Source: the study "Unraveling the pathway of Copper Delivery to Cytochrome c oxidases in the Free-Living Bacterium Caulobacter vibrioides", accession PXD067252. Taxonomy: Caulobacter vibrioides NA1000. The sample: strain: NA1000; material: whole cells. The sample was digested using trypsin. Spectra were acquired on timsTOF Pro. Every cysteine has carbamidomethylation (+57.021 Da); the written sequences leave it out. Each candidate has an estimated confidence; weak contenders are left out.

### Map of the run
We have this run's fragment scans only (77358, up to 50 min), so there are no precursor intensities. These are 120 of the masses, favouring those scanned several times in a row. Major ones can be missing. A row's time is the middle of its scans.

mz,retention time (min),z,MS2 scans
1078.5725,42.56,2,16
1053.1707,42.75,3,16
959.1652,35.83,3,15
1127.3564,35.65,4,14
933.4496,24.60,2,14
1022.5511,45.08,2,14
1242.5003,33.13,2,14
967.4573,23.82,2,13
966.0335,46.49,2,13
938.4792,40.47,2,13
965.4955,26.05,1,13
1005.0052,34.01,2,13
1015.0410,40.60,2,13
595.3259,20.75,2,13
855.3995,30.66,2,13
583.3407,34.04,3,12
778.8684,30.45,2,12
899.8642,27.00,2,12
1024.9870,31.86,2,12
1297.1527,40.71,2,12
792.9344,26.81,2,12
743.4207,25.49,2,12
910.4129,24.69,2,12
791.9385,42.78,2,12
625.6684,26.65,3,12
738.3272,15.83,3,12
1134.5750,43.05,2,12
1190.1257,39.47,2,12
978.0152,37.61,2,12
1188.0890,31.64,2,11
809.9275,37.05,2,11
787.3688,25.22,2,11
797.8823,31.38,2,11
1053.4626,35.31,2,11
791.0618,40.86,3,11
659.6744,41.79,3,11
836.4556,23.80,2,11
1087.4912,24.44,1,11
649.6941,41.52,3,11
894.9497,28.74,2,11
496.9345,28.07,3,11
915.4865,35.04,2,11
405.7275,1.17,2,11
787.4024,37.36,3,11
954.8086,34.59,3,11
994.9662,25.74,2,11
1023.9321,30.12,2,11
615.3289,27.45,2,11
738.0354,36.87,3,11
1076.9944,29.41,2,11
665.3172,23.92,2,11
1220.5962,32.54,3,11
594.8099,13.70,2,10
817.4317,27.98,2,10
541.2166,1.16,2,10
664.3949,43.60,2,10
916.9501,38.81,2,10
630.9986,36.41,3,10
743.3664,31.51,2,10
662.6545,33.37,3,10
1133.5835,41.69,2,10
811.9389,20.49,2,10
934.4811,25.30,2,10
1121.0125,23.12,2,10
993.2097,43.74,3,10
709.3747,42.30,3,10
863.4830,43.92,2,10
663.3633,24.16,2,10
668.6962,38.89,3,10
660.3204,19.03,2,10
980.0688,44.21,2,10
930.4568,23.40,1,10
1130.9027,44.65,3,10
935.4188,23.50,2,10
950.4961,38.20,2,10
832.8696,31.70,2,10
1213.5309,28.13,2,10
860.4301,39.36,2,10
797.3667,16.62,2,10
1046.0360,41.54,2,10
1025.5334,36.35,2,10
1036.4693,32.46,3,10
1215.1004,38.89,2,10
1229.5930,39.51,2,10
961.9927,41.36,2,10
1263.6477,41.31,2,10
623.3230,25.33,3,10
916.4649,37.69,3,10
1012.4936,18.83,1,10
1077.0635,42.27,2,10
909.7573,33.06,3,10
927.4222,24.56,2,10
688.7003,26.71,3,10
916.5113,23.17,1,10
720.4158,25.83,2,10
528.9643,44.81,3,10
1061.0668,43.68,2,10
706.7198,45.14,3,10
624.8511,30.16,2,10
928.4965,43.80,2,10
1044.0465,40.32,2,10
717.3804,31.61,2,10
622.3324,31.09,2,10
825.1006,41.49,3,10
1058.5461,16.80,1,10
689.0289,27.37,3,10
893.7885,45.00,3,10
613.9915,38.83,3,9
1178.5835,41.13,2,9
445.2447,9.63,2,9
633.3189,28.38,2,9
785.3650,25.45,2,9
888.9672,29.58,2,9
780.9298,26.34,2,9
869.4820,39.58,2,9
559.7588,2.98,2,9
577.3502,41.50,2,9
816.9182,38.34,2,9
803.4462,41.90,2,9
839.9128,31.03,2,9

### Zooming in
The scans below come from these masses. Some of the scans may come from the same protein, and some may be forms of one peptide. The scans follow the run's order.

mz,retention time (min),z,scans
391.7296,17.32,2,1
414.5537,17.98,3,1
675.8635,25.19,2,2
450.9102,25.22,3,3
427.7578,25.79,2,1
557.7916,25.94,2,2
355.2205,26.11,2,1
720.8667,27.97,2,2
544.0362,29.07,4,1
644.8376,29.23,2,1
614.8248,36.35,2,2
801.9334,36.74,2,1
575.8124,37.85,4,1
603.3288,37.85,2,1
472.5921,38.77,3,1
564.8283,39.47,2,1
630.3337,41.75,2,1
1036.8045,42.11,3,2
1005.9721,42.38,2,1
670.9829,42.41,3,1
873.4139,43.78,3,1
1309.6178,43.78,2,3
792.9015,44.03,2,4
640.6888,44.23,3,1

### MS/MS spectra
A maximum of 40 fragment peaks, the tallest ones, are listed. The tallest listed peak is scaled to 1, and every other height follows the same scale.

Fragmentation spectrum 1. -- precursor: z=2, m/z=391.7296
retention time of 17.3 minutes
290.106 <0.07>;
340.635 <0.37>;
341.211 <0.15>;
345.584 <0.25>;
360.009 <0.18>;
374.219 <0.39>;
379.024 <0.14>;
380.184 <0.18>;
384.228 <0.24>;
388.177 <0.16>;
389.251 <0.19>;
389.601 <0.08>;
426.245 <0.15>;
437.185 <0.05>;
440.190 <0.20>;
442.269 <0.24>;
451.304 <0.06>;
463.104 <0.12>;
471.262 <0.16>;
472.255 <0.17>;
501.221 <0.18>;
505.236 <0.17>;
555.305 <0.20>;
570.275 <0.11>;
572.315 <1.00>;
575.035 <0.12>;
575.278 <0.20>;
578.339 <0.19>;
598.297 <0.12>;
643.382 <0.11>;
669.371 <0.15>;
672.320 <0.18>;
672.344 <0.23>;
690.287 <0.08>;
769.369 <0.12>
Peaks accounted for: {"y3+": 374.219, "y4+": 471.262, "y5+": 572.315, "y6+": 669.371}
Shortlist:
#1 IPTPAQR (near certain, 98%)

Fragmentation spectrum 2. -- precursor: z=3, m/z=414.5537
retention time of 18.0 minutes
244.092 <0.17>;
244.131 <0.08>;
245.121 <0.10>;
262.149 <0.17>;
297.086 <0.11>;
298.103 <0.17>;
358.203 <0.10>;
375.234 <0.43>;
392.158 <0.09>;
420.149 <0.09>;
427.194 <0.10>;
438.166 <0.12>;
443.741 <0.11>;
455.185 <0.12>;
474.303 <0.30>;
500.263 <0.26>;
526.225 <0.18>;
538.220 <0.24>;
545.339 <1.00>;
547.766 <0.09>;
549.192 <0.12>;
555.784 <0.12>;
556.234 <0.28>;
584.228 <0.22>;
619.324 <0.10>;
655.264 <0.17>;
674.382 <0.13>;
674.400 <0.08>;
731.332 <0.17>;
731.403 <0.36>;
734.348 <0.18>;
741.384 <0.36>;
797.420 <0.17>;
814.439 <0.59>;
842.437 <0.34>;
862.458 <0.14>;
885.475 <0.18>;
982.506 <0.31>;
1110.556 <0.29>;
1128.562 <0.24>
Peaks accounted for: -
Shortlist: unidentified

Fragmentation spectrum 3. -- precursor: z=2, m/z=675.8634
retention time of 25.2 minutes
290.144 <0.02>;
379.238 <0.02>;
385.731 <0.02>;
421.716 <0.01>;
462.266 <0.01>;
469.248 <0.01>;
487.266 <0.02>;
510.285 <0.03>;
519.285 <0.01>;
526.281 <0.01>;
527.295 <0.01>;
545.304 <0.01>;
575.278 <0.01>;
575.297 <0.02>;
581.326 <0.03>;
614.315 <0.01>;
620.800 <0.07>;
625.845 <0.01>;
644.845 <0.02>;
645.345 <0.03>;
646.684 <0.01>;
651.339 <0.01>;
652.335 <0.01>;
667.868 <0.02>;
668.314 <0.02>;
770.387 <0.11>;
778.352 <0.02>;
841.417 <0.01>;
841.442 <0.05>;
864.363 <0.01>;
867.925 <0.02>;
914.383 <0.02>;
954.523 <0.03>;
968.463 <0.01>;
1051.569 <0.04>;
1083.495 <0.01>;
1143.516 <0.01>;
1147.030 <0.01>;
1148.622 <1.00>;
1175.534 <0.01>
Peaks accounted for: {"y8-NH3++": 469.248, "b5+": 510.285, "y9++": 526.281, "b6+": 581.326, "y6+": 770.387, "y7+": 841.417, "b8+": 841.442, "y8+": 954.523, "y9+": 1051.569, "y10+": 1148.622}
Shortlist:
#1 TTPPLAPYPHTR (near certain, 99%)

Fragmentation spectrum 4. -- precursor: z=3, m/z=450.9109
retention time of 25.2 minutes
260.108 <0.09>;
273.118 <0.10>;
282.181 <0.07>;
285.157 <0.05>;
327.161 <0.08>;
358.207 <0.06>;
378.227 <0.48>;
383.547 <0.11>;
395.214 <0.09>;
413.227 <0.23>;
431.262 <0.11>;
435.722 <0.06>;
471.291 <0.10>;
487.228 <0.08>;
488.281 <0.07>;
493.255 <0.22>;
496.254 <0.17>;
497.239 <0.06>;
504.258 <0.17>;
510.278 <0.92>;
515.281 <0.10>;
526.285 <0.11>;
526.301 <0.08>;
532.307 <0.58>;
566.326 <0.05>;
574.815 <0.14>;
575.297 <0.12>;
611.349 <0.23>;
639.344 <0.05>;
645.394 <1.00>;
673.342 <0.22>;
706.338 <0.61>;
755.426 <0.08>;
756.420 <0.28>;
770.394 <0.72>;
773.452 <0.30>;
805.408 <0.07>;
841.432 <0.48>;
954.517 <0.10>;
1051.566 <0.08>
The same neutral mass as scan 3, at another charge and at about the same time. Recurring here: scan 3's y6+, y8+, y9+ and y9++.
Peaks accounted for: {"PLA internal": 282.181, "y10+++": 383.547, "y3-H2O+": 395.214, "y3+": 413.227, "y4-NH3+": 493.255, "y4+": 510.278, "y9++": 526.285, "y10++": 574.815, "y5+": 673.342, "y6+": 770.394, "y8+": 954.517, "y9+": 1051.566}
Shortlist:
#1 TTPPLAPYPHTR (near certain, 99%)

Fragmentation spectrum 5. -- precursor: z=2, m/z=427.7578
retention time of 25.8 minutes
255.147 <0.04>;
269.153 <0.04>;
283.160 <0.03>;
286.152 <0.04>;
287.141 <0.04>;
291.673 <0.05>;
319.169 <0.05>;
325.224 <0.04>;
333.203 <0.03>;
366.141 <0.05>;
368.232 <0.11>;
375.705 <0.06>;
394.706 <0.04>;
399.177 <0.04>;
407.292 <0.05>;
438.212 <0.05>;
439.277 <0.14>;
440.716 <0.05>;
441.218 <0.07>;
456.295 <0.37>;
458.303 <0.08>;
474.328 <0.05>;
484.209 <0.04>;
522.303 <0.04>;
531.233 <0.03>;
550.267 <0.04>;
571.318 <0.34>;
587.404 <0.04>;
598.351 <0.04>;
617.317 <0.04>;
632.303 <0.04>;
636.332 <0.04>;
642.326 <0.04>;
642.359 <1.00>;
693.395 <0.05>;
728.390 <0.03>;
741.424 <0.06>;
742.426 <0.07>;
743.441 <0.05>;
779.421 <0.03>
Peaks accounted for: {"y3-NH3+": 368.232, "y4+": 456.295, "y5+": 571.318, "y6+": 642.359, "y7+": 741.424}
Shortlist:
#1 LVADAPLR (near certain, 99%)

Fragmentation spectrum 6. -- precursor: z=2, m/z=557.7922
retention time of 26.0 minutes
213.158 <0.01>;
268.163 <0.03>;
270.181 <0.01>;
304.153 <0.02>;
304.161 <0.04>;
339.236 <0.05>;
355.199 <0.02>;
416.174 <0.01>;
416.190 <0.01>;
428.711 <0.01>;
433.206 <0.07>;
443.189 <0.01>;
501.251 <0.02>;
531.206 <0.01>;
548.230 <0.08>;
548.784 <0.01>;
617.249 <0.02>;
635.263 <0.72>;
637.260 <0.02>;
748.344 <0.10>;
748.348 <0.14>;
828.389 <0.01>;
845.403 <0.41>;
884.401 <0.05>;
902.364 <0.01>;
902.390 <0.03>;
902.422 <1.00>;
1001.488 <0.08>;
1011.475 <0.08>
Peaks accounted for: {"b2+": 213.158, "GPI internal": 268.163, "b3+": 270.181, "y2+": 304.161, "GPIS internal": 355.199, "y3-NH3+": 416.174, "y3+": 433.206, "y9++": 501.251, "y4-NH3+": 531.206, "y4+": 548.230, "precursor-H2O++": 548.784, "y5-H2O+": 617.249, "y5+": 635.263, "y6+": 748.348, "y7+": 845.403, "y8-H2O+": 884.401, "y8+": 902.422, "y9+": 1001.488}
Shortlist:
#1 LVGPISDEER (near certain, 99%)

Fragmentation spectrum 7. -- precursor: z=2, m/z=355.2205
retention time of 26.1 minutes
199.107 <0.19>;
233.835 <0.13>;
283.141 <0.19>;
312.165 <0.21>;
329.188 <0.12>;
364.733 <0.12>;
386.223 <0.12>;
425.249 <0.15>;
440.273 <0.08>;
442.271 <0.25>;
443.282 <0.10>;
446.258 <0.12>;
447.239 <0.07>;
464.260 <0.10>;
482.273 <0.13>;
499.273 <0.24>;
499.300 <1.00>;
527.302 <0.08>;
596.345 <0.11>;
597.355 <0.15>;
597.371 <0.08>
Peaks accounted for: {"y3-NH3+": 312.165, "y3+": 329.188, "y4-NH3+": 425.249, "y4+": 442.271, "y5-NH3+": 482.273, "y5+": 499.300, "y6+": 596.345}
Shortlist:
#1 LPGLGPR (near certain, 98%)

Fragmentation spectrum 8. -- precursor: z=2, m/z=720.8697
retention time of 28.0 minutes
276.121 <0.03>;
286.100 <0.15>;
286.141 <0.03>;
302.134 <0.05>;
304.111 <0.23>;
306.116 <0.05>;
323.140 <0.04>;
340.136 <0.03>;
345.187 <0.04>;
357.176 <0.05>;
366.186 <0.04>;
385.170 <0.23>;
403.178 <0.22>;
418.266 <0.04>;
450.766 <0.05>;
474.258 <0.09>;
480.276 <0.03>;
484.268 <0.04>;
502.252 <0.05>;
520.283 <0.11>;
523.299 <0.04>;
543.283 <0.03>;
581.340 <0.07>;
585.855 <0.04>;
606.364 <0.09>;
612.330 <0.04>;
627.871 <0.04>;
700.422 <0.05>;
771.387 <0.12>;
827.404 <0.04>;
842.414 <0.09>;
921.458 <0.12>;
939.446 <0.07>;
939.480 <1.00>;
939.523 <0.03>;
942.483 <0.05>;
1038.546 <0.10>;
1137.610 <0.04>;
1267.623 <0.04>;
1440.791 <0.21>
Peaks accounted for: {"a3+": 276.121, "b3-H2O+": 286.100, "b3+": 304.111, "y3-NH3+": 366.186, "b4-H2O+": 385.170, "b4+": 403.178, "a5+": 474.258, "y4+": 480.276, "b5+": 502.252, "y7+": 771.387, "y8+": 842.414, "y9-H2O+": 921.458, "y9+": 939.480, "y10+": 1038.546, "y11+": 1137.610}
Shortlist:
#1 SDTVVPAGFSPHAR (very likely, 90%)

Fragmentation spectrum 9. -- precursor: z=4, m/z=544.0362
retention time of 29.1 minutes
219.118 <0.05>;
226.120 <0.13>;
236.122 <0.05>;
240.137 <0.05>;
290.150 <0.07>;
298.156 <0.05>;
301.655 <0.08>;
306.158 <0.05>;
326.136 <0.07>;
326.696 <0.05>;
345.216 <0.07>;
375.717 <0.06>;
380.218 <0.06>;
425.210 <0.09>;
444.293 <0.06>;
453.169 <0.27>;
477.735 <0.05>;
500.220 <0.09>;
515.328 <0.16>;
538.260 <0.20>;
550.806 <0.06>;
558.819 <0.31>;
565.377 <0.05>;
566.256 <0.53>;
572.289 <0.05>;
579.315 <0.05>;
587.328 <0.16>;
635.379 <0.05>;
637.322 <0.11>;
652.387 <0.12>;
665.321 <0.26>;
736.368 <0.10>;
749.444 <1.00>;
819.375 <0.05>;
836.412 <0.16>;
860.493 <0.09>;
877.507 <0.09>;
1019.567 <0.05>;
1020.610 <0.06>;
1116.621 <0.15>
Peaks accounted for: {"QP internal": 226.120, "PHA internal": 306.158, "y6++": 326.696, "y4+": 444.293, "b4+": 453.169, "y5+": 515.328, "a5+": 538.260, "y11++": 558.819, "b5+": 566.256, "y12++": 587.328, "y6+": 652.387, "b6+": 665.321, "b7+": 736.368, "y7+": 749.444, "y8+": 877.507, "y10+": 1019.567, "y11+": 1116.621}
Shortlist:
#1 HDAEIVATYGPAAQPHAVAVR (near certain, 99%)

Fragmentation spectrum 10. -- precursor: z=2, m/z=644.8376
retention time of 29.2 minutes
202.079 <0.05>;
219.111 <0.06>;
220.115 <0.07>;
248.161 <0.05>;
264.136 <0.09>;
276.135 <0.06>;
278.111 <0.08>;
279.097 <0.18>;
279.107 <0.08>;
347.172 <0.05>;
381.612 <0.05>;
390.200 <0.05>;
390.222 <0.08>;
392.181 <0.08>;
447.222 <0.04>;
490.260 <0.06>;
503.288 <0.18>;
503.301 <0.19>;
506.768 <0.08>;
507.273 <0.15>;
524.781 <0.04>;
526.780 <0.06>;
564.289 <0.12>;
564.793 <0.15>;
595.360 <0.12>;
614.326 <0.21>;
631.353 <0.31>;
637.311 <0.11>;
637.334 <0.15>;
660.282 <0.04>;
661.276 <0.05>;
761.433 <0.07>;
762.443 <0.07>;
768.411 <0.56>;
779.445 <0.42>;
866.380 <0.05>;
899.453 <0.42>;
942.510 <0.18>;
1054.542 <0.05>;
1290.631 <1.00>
Peaks accounted for: {"b2+": 219.111, "y2+": 248.161, "b3+": 347.172, "y7++": 390.222, "y9-H2O++": 526.780, "y5+": 595.360, "y7-H2O+": 761.433, "y7+": 779.445, "y8+": 942.510}
Shortlist:
#1 AFQYPSPLHTK (near certain, 99%)
Probable second peptide in the scan: YDLMHQINTR (2+), giving b2+ 279.097, b3+ 392.181, y5+ 631.353, b5+ 660.282, y6+ 768.411, y7+ 899.453

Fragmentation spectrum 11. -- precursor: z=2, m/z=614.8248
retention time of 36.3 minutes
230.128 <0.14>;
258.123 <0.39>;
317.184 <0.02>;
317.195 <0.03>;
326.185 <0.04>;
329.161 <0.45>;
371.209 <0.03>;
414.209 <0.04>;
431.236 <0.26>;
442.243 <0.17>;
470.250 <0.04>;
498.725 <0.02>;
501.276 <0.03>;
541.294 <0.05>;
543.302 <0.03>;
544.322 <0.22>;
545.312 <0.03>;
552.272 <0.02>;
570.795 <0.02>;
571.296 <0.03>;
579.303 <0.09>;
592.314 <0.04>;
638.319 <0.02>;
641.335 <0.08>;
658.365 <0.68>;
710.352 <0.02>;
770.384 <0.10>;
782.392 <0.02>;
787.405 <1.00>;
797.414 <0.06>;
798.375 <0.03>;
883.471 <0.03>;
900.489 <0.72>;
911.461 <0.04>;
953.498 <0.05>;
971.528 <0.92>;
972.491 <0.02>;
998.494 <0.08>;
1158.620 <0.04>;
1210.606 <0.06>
Peaks accounted for: {"a2+": 230.128, "b2+": 258.123, "y3+": 317.195, "b3+": 329.161, "WAL internal": 371.209, "y4-NH3+": 414.209, "y4+": 431.236, "b4+": 442.243, "y5+": 544.322, "y10-NH3++": 570.795, "y10-NH3++ iso1": 571.296, "y10++": 579.303, "y6-NH3+": 641.335, "y6+": 658.365, "y7-NH3+": 770.384, "y7+": 787.405, "y8-NH3+": 883.471, "y8+": 900.489, "y9+": 971.528}
Shortlist:
#1 AWALENLNAAR (near certain, 99%)

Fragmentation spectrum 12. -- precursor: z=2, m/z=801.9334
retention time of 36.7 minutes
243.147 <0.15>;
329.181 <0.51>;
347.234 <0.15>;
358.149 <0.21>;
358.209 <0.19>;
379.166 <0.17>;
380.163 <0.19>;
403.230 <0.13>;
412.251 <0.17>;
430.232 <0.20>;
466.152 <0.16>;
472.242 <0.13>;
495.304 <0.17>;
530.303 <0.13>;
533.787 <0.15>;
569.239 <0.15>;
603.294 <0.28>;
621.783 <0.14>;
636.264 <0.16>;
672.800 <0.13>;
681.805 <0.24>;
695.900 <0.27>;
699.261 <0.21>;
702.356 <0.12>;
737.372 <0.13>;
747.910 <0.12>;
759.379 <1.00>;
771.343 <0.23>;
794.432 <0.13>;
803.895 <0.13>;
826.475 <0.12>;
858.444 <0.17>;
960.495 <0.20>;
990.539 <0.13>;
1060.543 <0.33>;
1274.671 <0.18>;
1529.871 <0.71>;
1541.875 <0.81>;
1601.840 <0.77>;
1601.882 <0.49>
Peaks accounted for: {"b3+": 329.181, "y3+": 358.209, "b4+": 430.232, "y5+": 603.294, "y6+": 702.356, "y7+": 759.379, "b8-H2O+": 826.475, "y8+": 858.444, "y10+": 1060.543, "y12+": 1274.671}
Shortlist:
#1 SQLTLTTVGVMNPNK (likely, 70%)
#2 SQLTITTVGVMNPNK (long shot, 30%)

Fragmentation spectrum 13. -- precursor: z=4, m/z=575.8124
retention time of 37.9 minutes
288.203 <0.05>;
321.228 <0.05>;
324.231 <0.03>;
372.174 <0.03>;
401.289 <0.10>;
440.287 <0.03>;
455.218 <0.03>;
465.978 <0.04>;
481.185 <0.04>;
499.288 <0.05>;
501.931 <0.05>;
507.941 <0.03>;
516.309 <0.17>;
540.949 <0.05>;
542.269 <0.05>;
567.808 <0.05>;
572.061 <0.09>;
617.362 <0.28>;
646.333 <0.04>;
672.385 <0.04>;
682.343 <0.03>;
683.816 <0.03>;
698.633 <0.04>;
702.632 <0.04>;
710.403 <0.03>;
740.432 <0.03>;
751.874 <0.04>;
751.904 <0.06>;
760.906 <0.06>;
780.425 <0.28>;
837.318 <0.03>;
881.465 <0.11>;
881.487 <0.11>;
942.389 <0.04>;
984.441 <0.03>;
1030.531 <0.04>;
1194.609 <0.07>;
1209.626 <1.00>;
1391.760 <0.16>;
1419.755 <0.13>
Peaks accounted for: {"y2+": 288.203, "b3-H2O+": 321.228, "PIL internal": 324.231, "y3+": 401.289, "y4-NH3+": 499.288, "y4+": 516.309, "y5+": 617.362, "y11-H2O++": 672.385, "b13-H2O++": 751.904, "b13++": 760.906, "y6+": 780.425, "y7+": 881.465, "b10+": 1209.626, "a12+": 1391.760, "b12+": 1419.755}
Shortlist:
#1 KPILEDQDRNPLTYTDLIR (very likely, 90%)

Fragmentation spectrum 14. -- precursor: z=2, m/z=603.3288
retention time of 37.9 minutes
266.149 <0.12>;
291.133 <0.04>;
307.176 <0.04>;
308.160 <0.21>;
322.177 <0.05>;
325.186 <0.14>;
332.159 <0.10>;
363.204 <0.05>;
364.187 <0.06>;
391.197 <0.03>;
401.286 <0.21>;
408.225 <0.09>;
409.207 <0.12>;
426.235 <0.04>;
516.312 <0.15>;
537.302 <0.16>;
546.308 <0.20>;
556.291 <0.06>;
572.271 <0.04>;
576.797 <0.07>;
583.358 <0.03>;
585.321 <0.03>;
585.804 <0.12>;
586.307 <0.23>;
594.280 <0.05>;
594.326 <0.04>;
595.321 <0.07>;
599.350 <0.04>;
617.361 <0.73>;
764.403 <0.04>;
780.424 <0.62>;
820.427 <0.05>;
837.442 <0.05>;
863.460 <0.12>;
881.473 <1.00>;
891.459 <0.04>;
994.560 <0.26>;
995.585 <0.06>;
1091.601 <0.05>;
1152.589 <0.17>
Relative to scan 13, the neutral mass is about 1094.58 Da lighter. The peaks in common include that scan's y3+, y4+, y5+, y6+ and y7+. Shifted by that mass: that scan's b12+ to 325.186 (b3+ here).
Peaks accounted for: {"b3-H2O+": 307.176, "b3-NH3+": 308.160, "b3+": 325.186, "y3+": 401.286, "b4-H2O+": 408.225, "b4-NH3+": 409.207, "b4+": 426.235, "y4+": 516.312, "y9-H2O++": 537.302, "y9++": 546.308, "b5-NH3+": 572.271, "precursor-H2O++": 594.326, "y5-H2O+": 599.350, "y5+": 617.361, "y6+": 780.424, "y7-H2O+": 863.460, "y7+": 881.473, "y8+": 994.560, "y9+": 1091.601}
Shortlist:
#1 NPLTYTDLIR (near certain, 99%)

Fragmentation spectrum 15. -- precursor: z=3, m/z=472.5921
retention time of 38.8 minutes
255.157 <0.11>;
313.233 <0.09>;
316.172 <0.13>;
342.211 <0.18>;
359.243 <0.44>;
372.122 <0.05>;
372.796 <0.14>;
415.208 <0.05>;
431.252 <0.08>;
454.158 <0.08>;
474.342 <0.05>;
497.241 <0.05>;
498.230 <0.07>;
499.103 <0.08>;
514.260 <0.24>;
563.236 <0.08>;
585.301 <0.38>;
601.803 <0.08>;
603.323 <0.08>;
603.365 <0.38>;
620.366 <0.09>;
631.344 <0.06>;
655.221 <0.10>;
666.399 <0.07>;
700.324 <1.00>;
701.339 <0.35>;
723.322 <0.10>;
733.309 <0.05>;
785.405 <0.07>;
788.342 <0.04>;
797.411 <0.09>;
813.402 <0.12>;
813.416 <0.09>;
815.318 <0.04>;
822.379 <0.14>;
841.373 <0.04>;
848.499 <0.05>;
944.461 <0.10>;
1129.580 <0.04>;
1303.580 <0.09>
Peaks accounted for: {"MIA internal": 316.172, "y3-NH3+": 342.211, "y3+": 359.243, "b4-NH3+": 497.241, "b4+": 514.260, "b5+": 585.301, "y5+": 603.365, "b6+": 700.324, "b7+": 813.416, "b8+": 944.461}
Shortlist:
#1 RLDEADIMIALR (near certain, 99%)

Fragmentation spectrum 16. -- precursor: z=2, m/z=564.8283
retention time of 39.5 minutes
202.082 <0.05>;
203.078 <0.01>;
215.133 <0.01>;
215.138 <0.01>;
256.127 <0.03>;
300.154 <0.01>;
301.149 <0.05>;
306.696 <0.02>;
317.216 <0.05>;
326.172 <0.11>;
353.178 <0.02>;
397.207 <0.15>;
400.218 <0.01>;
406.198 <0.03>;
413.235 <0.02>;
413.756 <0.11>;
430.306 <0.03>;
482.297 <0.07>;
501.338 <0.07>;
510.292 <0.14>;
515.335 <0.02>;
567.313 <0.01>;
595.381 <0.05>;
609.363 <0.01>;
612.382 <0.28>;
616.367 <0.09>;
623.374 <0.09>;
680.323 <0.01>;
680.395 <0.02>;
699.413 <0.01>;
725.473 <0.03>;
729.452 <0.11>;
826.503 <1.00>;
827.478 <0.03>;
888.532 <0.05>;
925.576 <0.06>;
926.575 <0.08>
Peaks accounted for: -
Shortlist: unknown
Some peaks fit a peptide that may have been co-isolated: SNVPLDAILGK (2+), giving b2+ 202.082, b3+ 301.149, y3+ 317.216, y5+ 501.338, y6+ 616.367, y7+ 729.452, y8+ 826.503, y9+ 925.576

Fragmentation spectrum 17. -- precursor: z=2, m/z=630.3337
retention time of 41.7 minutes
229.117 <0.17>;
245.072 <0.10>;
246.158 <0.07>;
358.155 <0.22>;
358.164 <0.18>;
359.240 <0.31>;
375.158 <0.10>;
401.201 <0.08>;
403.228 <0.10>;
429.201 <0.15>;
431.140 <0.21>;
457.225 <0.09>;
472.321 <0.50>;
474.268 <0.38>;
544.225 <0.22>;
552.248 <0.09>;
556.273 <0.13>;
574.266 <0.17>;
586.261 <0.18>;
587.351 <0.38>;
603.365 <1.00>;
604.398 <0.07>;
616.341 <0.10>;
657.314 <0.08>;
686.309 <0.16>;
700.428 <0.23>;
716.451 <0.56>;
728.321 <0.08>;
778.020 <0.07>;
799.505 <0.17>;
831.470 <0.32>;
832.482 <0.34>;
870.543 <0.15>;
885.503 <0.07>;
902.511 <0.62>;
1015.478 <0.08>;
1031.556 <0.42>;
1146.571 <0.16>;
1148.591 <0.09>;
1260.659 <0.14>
Relative to scan 15, the neutral mass is about 156.10 Da lighter. Shared peaks include scan 15's y3+ and y5+. Shifted by that mass: that scan's b4+ to 358.164 (b3+ here), b5+ to 429.201 (b4+ here), b6+ to 544.225 (b5+ here), b7+ to 657.314 (b6+ here).
Peaks accounted for: {"b2+": 229.117, "b3+": 358.164, "y3+": 359.240, "a4+": 401.201, "b4+": 429.201, "DEAD internal": 431.140, "y4+": 472.321, "b5+": 544.225, "y5+": 603.365, "b6+": 657.314, "y6+": 716.451, "y7+": 831.470, "y8-NH3+": 885.503, "y8+": 902.511, "y9+": 1031.556, "y10+": 1146.571}
Shortlist:
#1 LDEADIMIALR (near certain, 99%)

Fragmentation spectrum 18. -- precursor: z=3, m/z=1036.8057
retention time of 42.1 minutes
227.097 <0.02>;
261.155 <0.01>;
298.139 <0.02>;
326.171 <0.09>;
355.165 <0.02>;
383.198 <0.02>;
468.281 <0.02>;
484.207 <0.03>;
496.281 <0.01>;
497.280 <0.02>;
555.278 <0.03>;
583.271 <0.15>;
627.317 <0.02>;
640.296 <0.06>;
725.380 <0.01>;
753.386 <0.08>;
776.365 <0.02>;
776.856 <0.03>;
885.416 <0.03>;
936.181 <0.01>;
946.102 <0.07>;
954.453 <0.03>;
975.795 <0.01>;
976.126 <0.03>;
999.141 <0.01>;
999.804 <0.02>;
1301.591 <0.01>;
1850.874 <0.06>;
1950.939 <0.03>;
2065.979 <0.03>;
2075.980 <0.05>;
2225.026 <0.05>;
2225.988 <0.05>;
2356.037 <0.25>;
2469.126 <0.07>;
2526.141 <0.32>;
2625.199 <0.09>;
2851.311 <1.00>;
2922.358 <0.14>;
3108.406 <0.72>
Peaks accounted for: {"y3+": 261.155, "APE internal": 298.139, "PEV internal": 326.171, "b4+": 355.165, "b5+": 484.207, "PEVGI internal": 496.281, "a6+": 555.278, "b6+": 583.271, "PEVGIM internal": 627.317, "b7+": 640.296, "a8+": 725.380, "b8+": 753.386, "y15++": 776.365, "y10+": 954.453, "b25-H2O++": 1301.591, "y18+": 1850.874, "y21+": 2225.026, "y22+": 2356.037, "y23+": 2469.126, "y24+": 2526.141, "y25+": 2625.199, "y27+": 2851.311, "y28+": 2922.358, "precursor+": 3108.406}
Shortlist:
#1 DAAPEVGIMCDVALDPFTDHGHDGVVEGGK (very likely, 90%)

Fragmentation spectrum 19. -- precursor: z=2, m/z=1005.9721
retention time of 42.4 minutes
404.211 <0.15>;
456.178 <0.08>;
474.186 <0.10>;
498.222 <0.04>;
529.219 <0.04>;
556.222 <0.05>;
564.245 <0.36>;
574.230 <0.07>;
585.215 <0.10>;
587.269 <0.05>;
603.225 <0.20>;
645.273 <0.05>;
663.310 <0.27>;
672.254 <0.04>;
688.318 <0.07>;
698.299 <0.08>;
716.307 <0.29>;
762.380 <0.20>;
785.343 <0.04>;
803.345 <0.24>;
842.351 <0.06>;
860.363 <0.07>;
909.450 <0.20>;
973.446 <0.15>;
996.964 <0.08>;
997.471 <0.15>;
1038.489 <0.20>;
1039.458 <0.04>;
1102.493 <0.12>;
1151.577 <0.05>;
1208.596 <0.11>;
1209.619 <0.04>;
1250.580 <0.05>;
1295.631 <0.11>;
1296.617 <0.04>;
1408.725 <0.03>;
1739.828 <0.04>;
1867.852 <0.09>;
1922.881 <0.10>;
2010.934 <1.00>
Peaks accounted for: {"y4+": 404.211, "b5-H2O+": 456.178, "b5+": 474.186, "y5+": 564.245, "b6-H2O+": 585.215, "b6+": 603.225, "y6+": 663.310, "a7+": 688.318, "b7-H2O+": 698.299, "b7+": 716.307, "y7+": 762.380, "b8+": 803.345, "b9-H2O+": 842.351, "b9+": 860.363, "y8+": 909.450, "b10+": 973.446, "precursor-H2O++": 996.964, "precursor-H2O++ iso1": 997.471, "y9+": 1038.489, "b11+": 1102.493, "y10+": 1151.577, "y11+": 1208.596, "y12+": 1295.631, "y13+": 1408.725, "y16+": 1739.828, "y18-NH3+": 1922.881, "precursor+": 2010.934}
Shortlist:
#1 AAESDELSGLEFVVCGAEK (near certain, 99%)

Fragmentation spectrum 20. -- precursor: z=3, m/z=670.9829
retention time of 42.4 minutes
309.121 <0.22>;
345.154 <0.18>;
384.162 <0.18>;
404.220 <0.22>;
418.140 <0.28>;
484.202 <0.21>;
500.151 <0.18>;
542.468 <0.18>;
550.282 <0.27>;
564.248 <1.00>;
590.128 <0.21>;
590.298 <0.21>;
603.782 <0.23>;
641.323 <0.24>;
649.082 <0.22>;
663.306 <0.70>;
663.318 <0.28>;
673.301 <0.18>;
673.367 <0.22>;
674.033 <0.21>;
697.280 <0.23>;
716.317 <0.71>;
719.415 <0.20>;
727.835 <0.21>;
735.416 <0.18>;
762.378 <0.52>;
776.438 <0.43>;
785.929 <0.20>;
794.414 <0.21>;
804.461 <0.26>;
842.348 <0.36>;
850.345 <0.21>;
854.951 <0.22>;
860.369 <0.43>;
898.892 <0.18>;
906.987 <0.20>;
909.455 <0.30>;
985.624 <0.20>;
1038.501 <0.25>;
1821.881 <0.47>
The same neutral mass as scan 19, at another charge and at about the same time. Recurring here: scan 19's b7+, b9+, y4+, y5+, y6+, y7+, y8+ and y9+.
Peaks accounted for: {"y4+": 404.220, "CGAE internal": 418.140, "y5+": 564.248, "y6+": 663.318, "b7+": 716.317, "y7+": 762.378, "b9+": 860.369, "y8+": 909.455, "y9+": 1038.501}
Shortlist:
#1 AAESDELSGLEFVVCGAEK (very likely, 90%)

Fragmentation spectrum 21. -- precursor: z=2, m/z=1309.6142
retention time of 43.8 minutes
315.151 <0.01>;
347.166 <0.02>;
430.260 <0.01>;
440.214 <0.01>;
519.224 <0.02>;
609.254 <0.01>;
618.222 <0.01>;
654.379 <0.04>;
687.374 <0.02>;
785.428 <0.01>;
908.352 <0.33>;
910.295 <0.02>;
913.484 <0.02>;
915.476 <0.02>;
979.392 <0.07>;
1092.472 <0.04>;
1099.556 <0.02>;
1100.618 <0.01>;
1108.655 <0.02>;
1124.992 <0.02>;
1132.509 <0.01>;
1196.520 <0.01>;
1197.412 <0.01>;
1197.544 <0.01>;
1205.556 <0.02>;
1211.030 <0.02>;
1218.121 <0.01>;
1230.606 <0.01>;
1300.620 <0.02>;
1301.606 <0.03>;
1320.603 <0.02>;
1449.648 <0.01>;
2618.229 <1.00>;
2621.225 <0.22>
Peaks accounted for: {"y3+": 347.166, "y5+": 609.254, "b6+": 654.379, "b7+": 785.428, "y8+": 908.352, "b8+": 913.484, "y9+": 979.392, "y10+": 1092.472, "b10+": 1099.556, "y23++": 1196.520, "y11+": 1205.556, "precursor-H2O++": 1300.620, "y12+": 1320.603, "precursor+": 2618.229}
Shortlist:
#1 LIEQGLMQADAGADILAPSDMMDGR (near certain, 99%)

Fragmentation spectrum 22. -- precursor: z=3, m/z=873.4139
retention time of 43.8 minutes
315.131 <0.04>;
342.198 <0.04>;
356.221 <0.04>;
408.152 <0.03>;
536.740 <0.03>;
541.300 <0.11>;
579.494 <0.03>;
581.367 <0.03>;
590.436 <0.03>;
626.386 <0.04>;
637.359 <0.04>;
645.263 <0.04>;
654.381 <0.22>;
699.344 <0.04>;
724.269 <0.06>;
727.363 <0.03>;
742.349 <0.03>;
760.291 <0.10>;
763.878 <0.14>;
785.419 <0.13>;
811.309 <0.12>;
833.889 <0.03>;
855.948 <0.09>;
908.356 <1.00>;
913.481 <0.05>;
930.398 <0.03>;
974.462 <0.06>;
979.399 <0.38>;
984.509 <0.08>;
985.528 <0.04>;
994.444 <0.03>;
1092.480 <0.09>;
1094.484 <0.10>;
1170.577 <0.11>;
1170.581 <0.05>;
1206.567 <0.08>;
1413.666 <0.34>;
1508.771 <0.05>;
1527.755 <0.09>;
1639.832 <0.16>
Same neutral mass as scan 21, at another charge and at about the same time. The peaks in common include scan 21's b6+, b7+, b8+, y8+, y9+ and y10+.
Peaks accounted for: {"EQG internal": 315.131, "b3+": 356.221, "b5+": 541.300, "a6+": 626.386, "b6-NH3+": 637.359, "b6+": 654.381, "y6+": 724.269, "b7+": 785.419, "y7+": 811.309, "y8+": 908.356, "b8+": 913.481, "y9+": 979.399, "b9+": 984.509, "y10+": 1092.480, "b11+": 1170.581, "b14+": 1413.666, "b16+": 1639.832}
Shortlist:
#1 LIEQGLMQADAGADILAPSDMMDGR (near certain, 99%)

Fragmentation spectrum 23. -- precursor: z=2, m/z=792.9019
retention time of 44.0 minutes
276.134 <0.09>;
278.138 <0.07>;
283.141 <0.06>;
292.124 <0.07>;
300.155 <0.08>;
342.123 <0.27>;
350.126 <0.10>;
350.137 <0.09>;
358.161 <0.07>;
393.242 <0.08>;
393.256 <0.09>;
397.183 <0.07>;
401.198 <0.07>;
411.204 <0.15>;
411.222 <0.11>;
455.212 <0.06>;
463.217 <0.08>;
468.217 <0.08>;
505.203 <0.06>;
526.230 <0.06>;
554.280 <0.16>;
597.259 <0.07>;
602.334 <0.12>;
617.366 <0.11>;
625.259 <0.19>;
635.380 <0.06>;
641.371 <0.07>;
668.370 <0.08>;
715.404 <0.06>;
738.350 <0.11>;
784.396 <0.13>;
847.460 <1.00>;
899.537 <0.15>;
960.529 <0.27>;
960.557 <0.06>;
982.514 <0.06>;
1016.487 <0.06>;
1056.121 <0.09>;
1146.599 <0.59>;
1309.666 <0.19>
Peaks accounted for: {"b3+": 276.134, "GEL internal": 300.155, "YGE internal": 350.137, "DEL internal": 358.161, "y3+": 393.256, "ELPD internal": 455.212, "YGEL internal": 463.217, "PDELV internal": 554.280, "y5-H2O+": 617.366, "b6+": 625.259, "y5+": 635.380, "b7+": 738.350, "precursor-NH3++": 784.396, "y7+": 847.460, "y8+": 960.529, "y10+": 1146.599, "y11+": 1309.666}
Shortlist:
#1 AGFYGELPDELVFK (very likely, 90%)

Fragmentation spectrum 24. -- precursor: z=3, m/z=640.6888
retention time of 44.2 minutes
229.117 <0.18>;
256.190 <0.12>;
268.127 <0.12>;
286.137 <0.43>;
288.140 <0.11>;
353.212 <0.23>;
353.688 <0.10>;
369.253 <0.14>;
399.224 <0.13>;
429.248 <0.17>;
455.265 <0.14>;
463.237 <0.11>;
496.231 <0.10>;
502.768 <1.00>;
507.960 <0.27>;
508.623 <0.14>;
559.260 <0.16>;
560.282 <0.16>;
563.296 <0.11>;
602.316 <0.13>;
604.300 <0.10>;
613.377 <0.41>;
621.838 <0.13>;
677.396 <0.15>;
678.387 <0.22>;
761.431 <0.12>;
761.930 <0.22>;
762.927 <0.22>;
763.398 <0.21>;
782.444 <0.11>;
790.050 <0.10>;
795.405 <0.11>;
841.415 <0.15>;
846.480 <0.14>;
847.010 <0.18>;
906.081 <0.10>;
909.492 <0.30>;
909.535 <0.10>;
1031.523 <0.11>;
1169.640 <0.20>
Peaks accounted for: {"b2+": 229.117, "b3-H2O+": 268.127, "b3+": 286.137, "b4+": 399.224, "y4-H2O+": 429.248, "y12++": 677.396, "y14++": 761.431, "y7-NH3+": 795.405, "y16++": 846.480, "y8+": 909.492, "y10+": 1169.640}
Shortlist:
#1 DLGIPAIAIFPHIDGSRK (very likely, 90%)

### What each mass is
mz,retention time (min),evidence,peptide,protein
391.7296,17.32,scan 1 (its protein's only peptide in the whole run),IPTPAQR,Thiol-disulfide oxidoreductase (A0A0H3CFP6) (rests on one peptide)
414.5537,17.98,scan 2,no label,-
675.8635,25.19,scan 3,TTPPLAPYPHTR,Delta-aminolevulinic acid dehydratase (A0A0H3C809)
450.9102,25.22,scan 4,TTPPLAPYPHTR,Delta-aminolevulinic acid dehydratase (A0A0H3C809)
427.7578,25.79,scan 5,LVADAPLR,GT1 family glyscosyl transferase (A0A0H3C5D1)
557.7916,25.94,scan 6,LVGPISDEER,GT1 family glyscosyl transferase (A0A0H3C5D1)
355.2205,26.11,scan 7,LPGLGPR,recR
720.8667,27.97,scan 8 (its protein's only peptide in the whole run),SDTVVPAGFSPHAR,PaaI thioesterase family protein (A0A0H3CE44) (rests on one peptide)
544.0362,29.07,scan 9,HDAEIVATYGPAAQPHAVAVR,GT1 family glyscosyl transferase (A0A0H3C5D1)
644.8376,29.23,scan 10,AFQYPSPLHTK,Acyl-acyl carrier protein synthetase (A0A0H3C7G6)
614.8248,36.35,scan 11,AWALENLNAAR,GT1 family glyscosyl transferase (A0A0H3C5D1)
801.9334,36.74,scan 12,SQLTLTTVGVMNPNK (I or L uncertain),GT1 family glyscosyl transferase (A0A0H3C5D1)
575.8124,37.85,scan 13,KPILEDQDRNPLTYTDLIR,Acyl-acyl carrier protein synthetase (A0A0H3C7G6)
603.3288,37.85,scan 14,NPLTYTDLIR,Acyl-acyl carrier protein synthetase (A0A0H3C7G6)
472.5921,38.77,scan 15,RLDEADIMIALR,GT1 family glyscosyl transferase (A0A0H3C5D1)
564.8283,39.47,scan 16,no label,-
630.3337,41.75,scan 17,LDEADIMIALR,GT1 family glyscosyl transferase (A0A0H3C5D1)
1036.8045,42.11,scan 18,DAAPEVGIMCDVALDPFTDHGHDGVVEGGK,Delta-aminolevulinic acid dehydratase (A0A0H3C809)
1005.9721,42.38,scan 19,AAESDELSGLEFVVCGAEK,Acyl-acyl carrier protein synthetase (A0A0H3C7G6)
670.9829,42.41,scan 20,AAESDELSGLEFVVCGAEK,Acyl-acyl carrier protein synthetase (A0A0H3C7G6)
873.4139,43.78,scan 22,LIEQGLMQADAGADILAPSDMMDGR,Delta-aminolevulinic acid dehydratase (A0A0H3C809)
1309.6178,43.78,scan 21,LIEQGLMQADAGADILAPSDMMDGR,Delta-aminolevulinic acid dehydratase (A0A0H3C809)
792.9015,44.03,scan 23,AGFYGELPDELVFK,GT1 family glyscosyl transferase (A0A0H3C5D1)
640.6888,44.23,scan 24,DLGIPAIAIFPHIDGSRK,Delta-aminolevulinic acid dehydratase (A0A0H3C809)

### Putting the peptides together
- Scans 3, 4, 18, 21, 22 and 24: 4 peptides of Delta-aminolevulinic acid dehydratase (CCNA_01409, A0A0H3C809). These scans cover residues 2-13, 75-92, 115-144 and 154-178 of its 334 residues.
- Scans 5, 6, 9, 11, 12, 15, 17 and 23: 8 peptides of GT1 family glyscosyl transferase (CCNA_01055, A0A0H3C5D1). These scans cover residues 123-143, 210-224, 246-255, 284-295, 321-334, 351-358 and 367-377 of its 434 residues.
- Scans 10, 13, 14, 19 and 20: 4 peptides of Acyl-acyl carrier protein synthetase (CCNA_01807, A0A0H3C7G6). These scans cover residues 29-47, 244-254 and 281-299 of its 517 residues.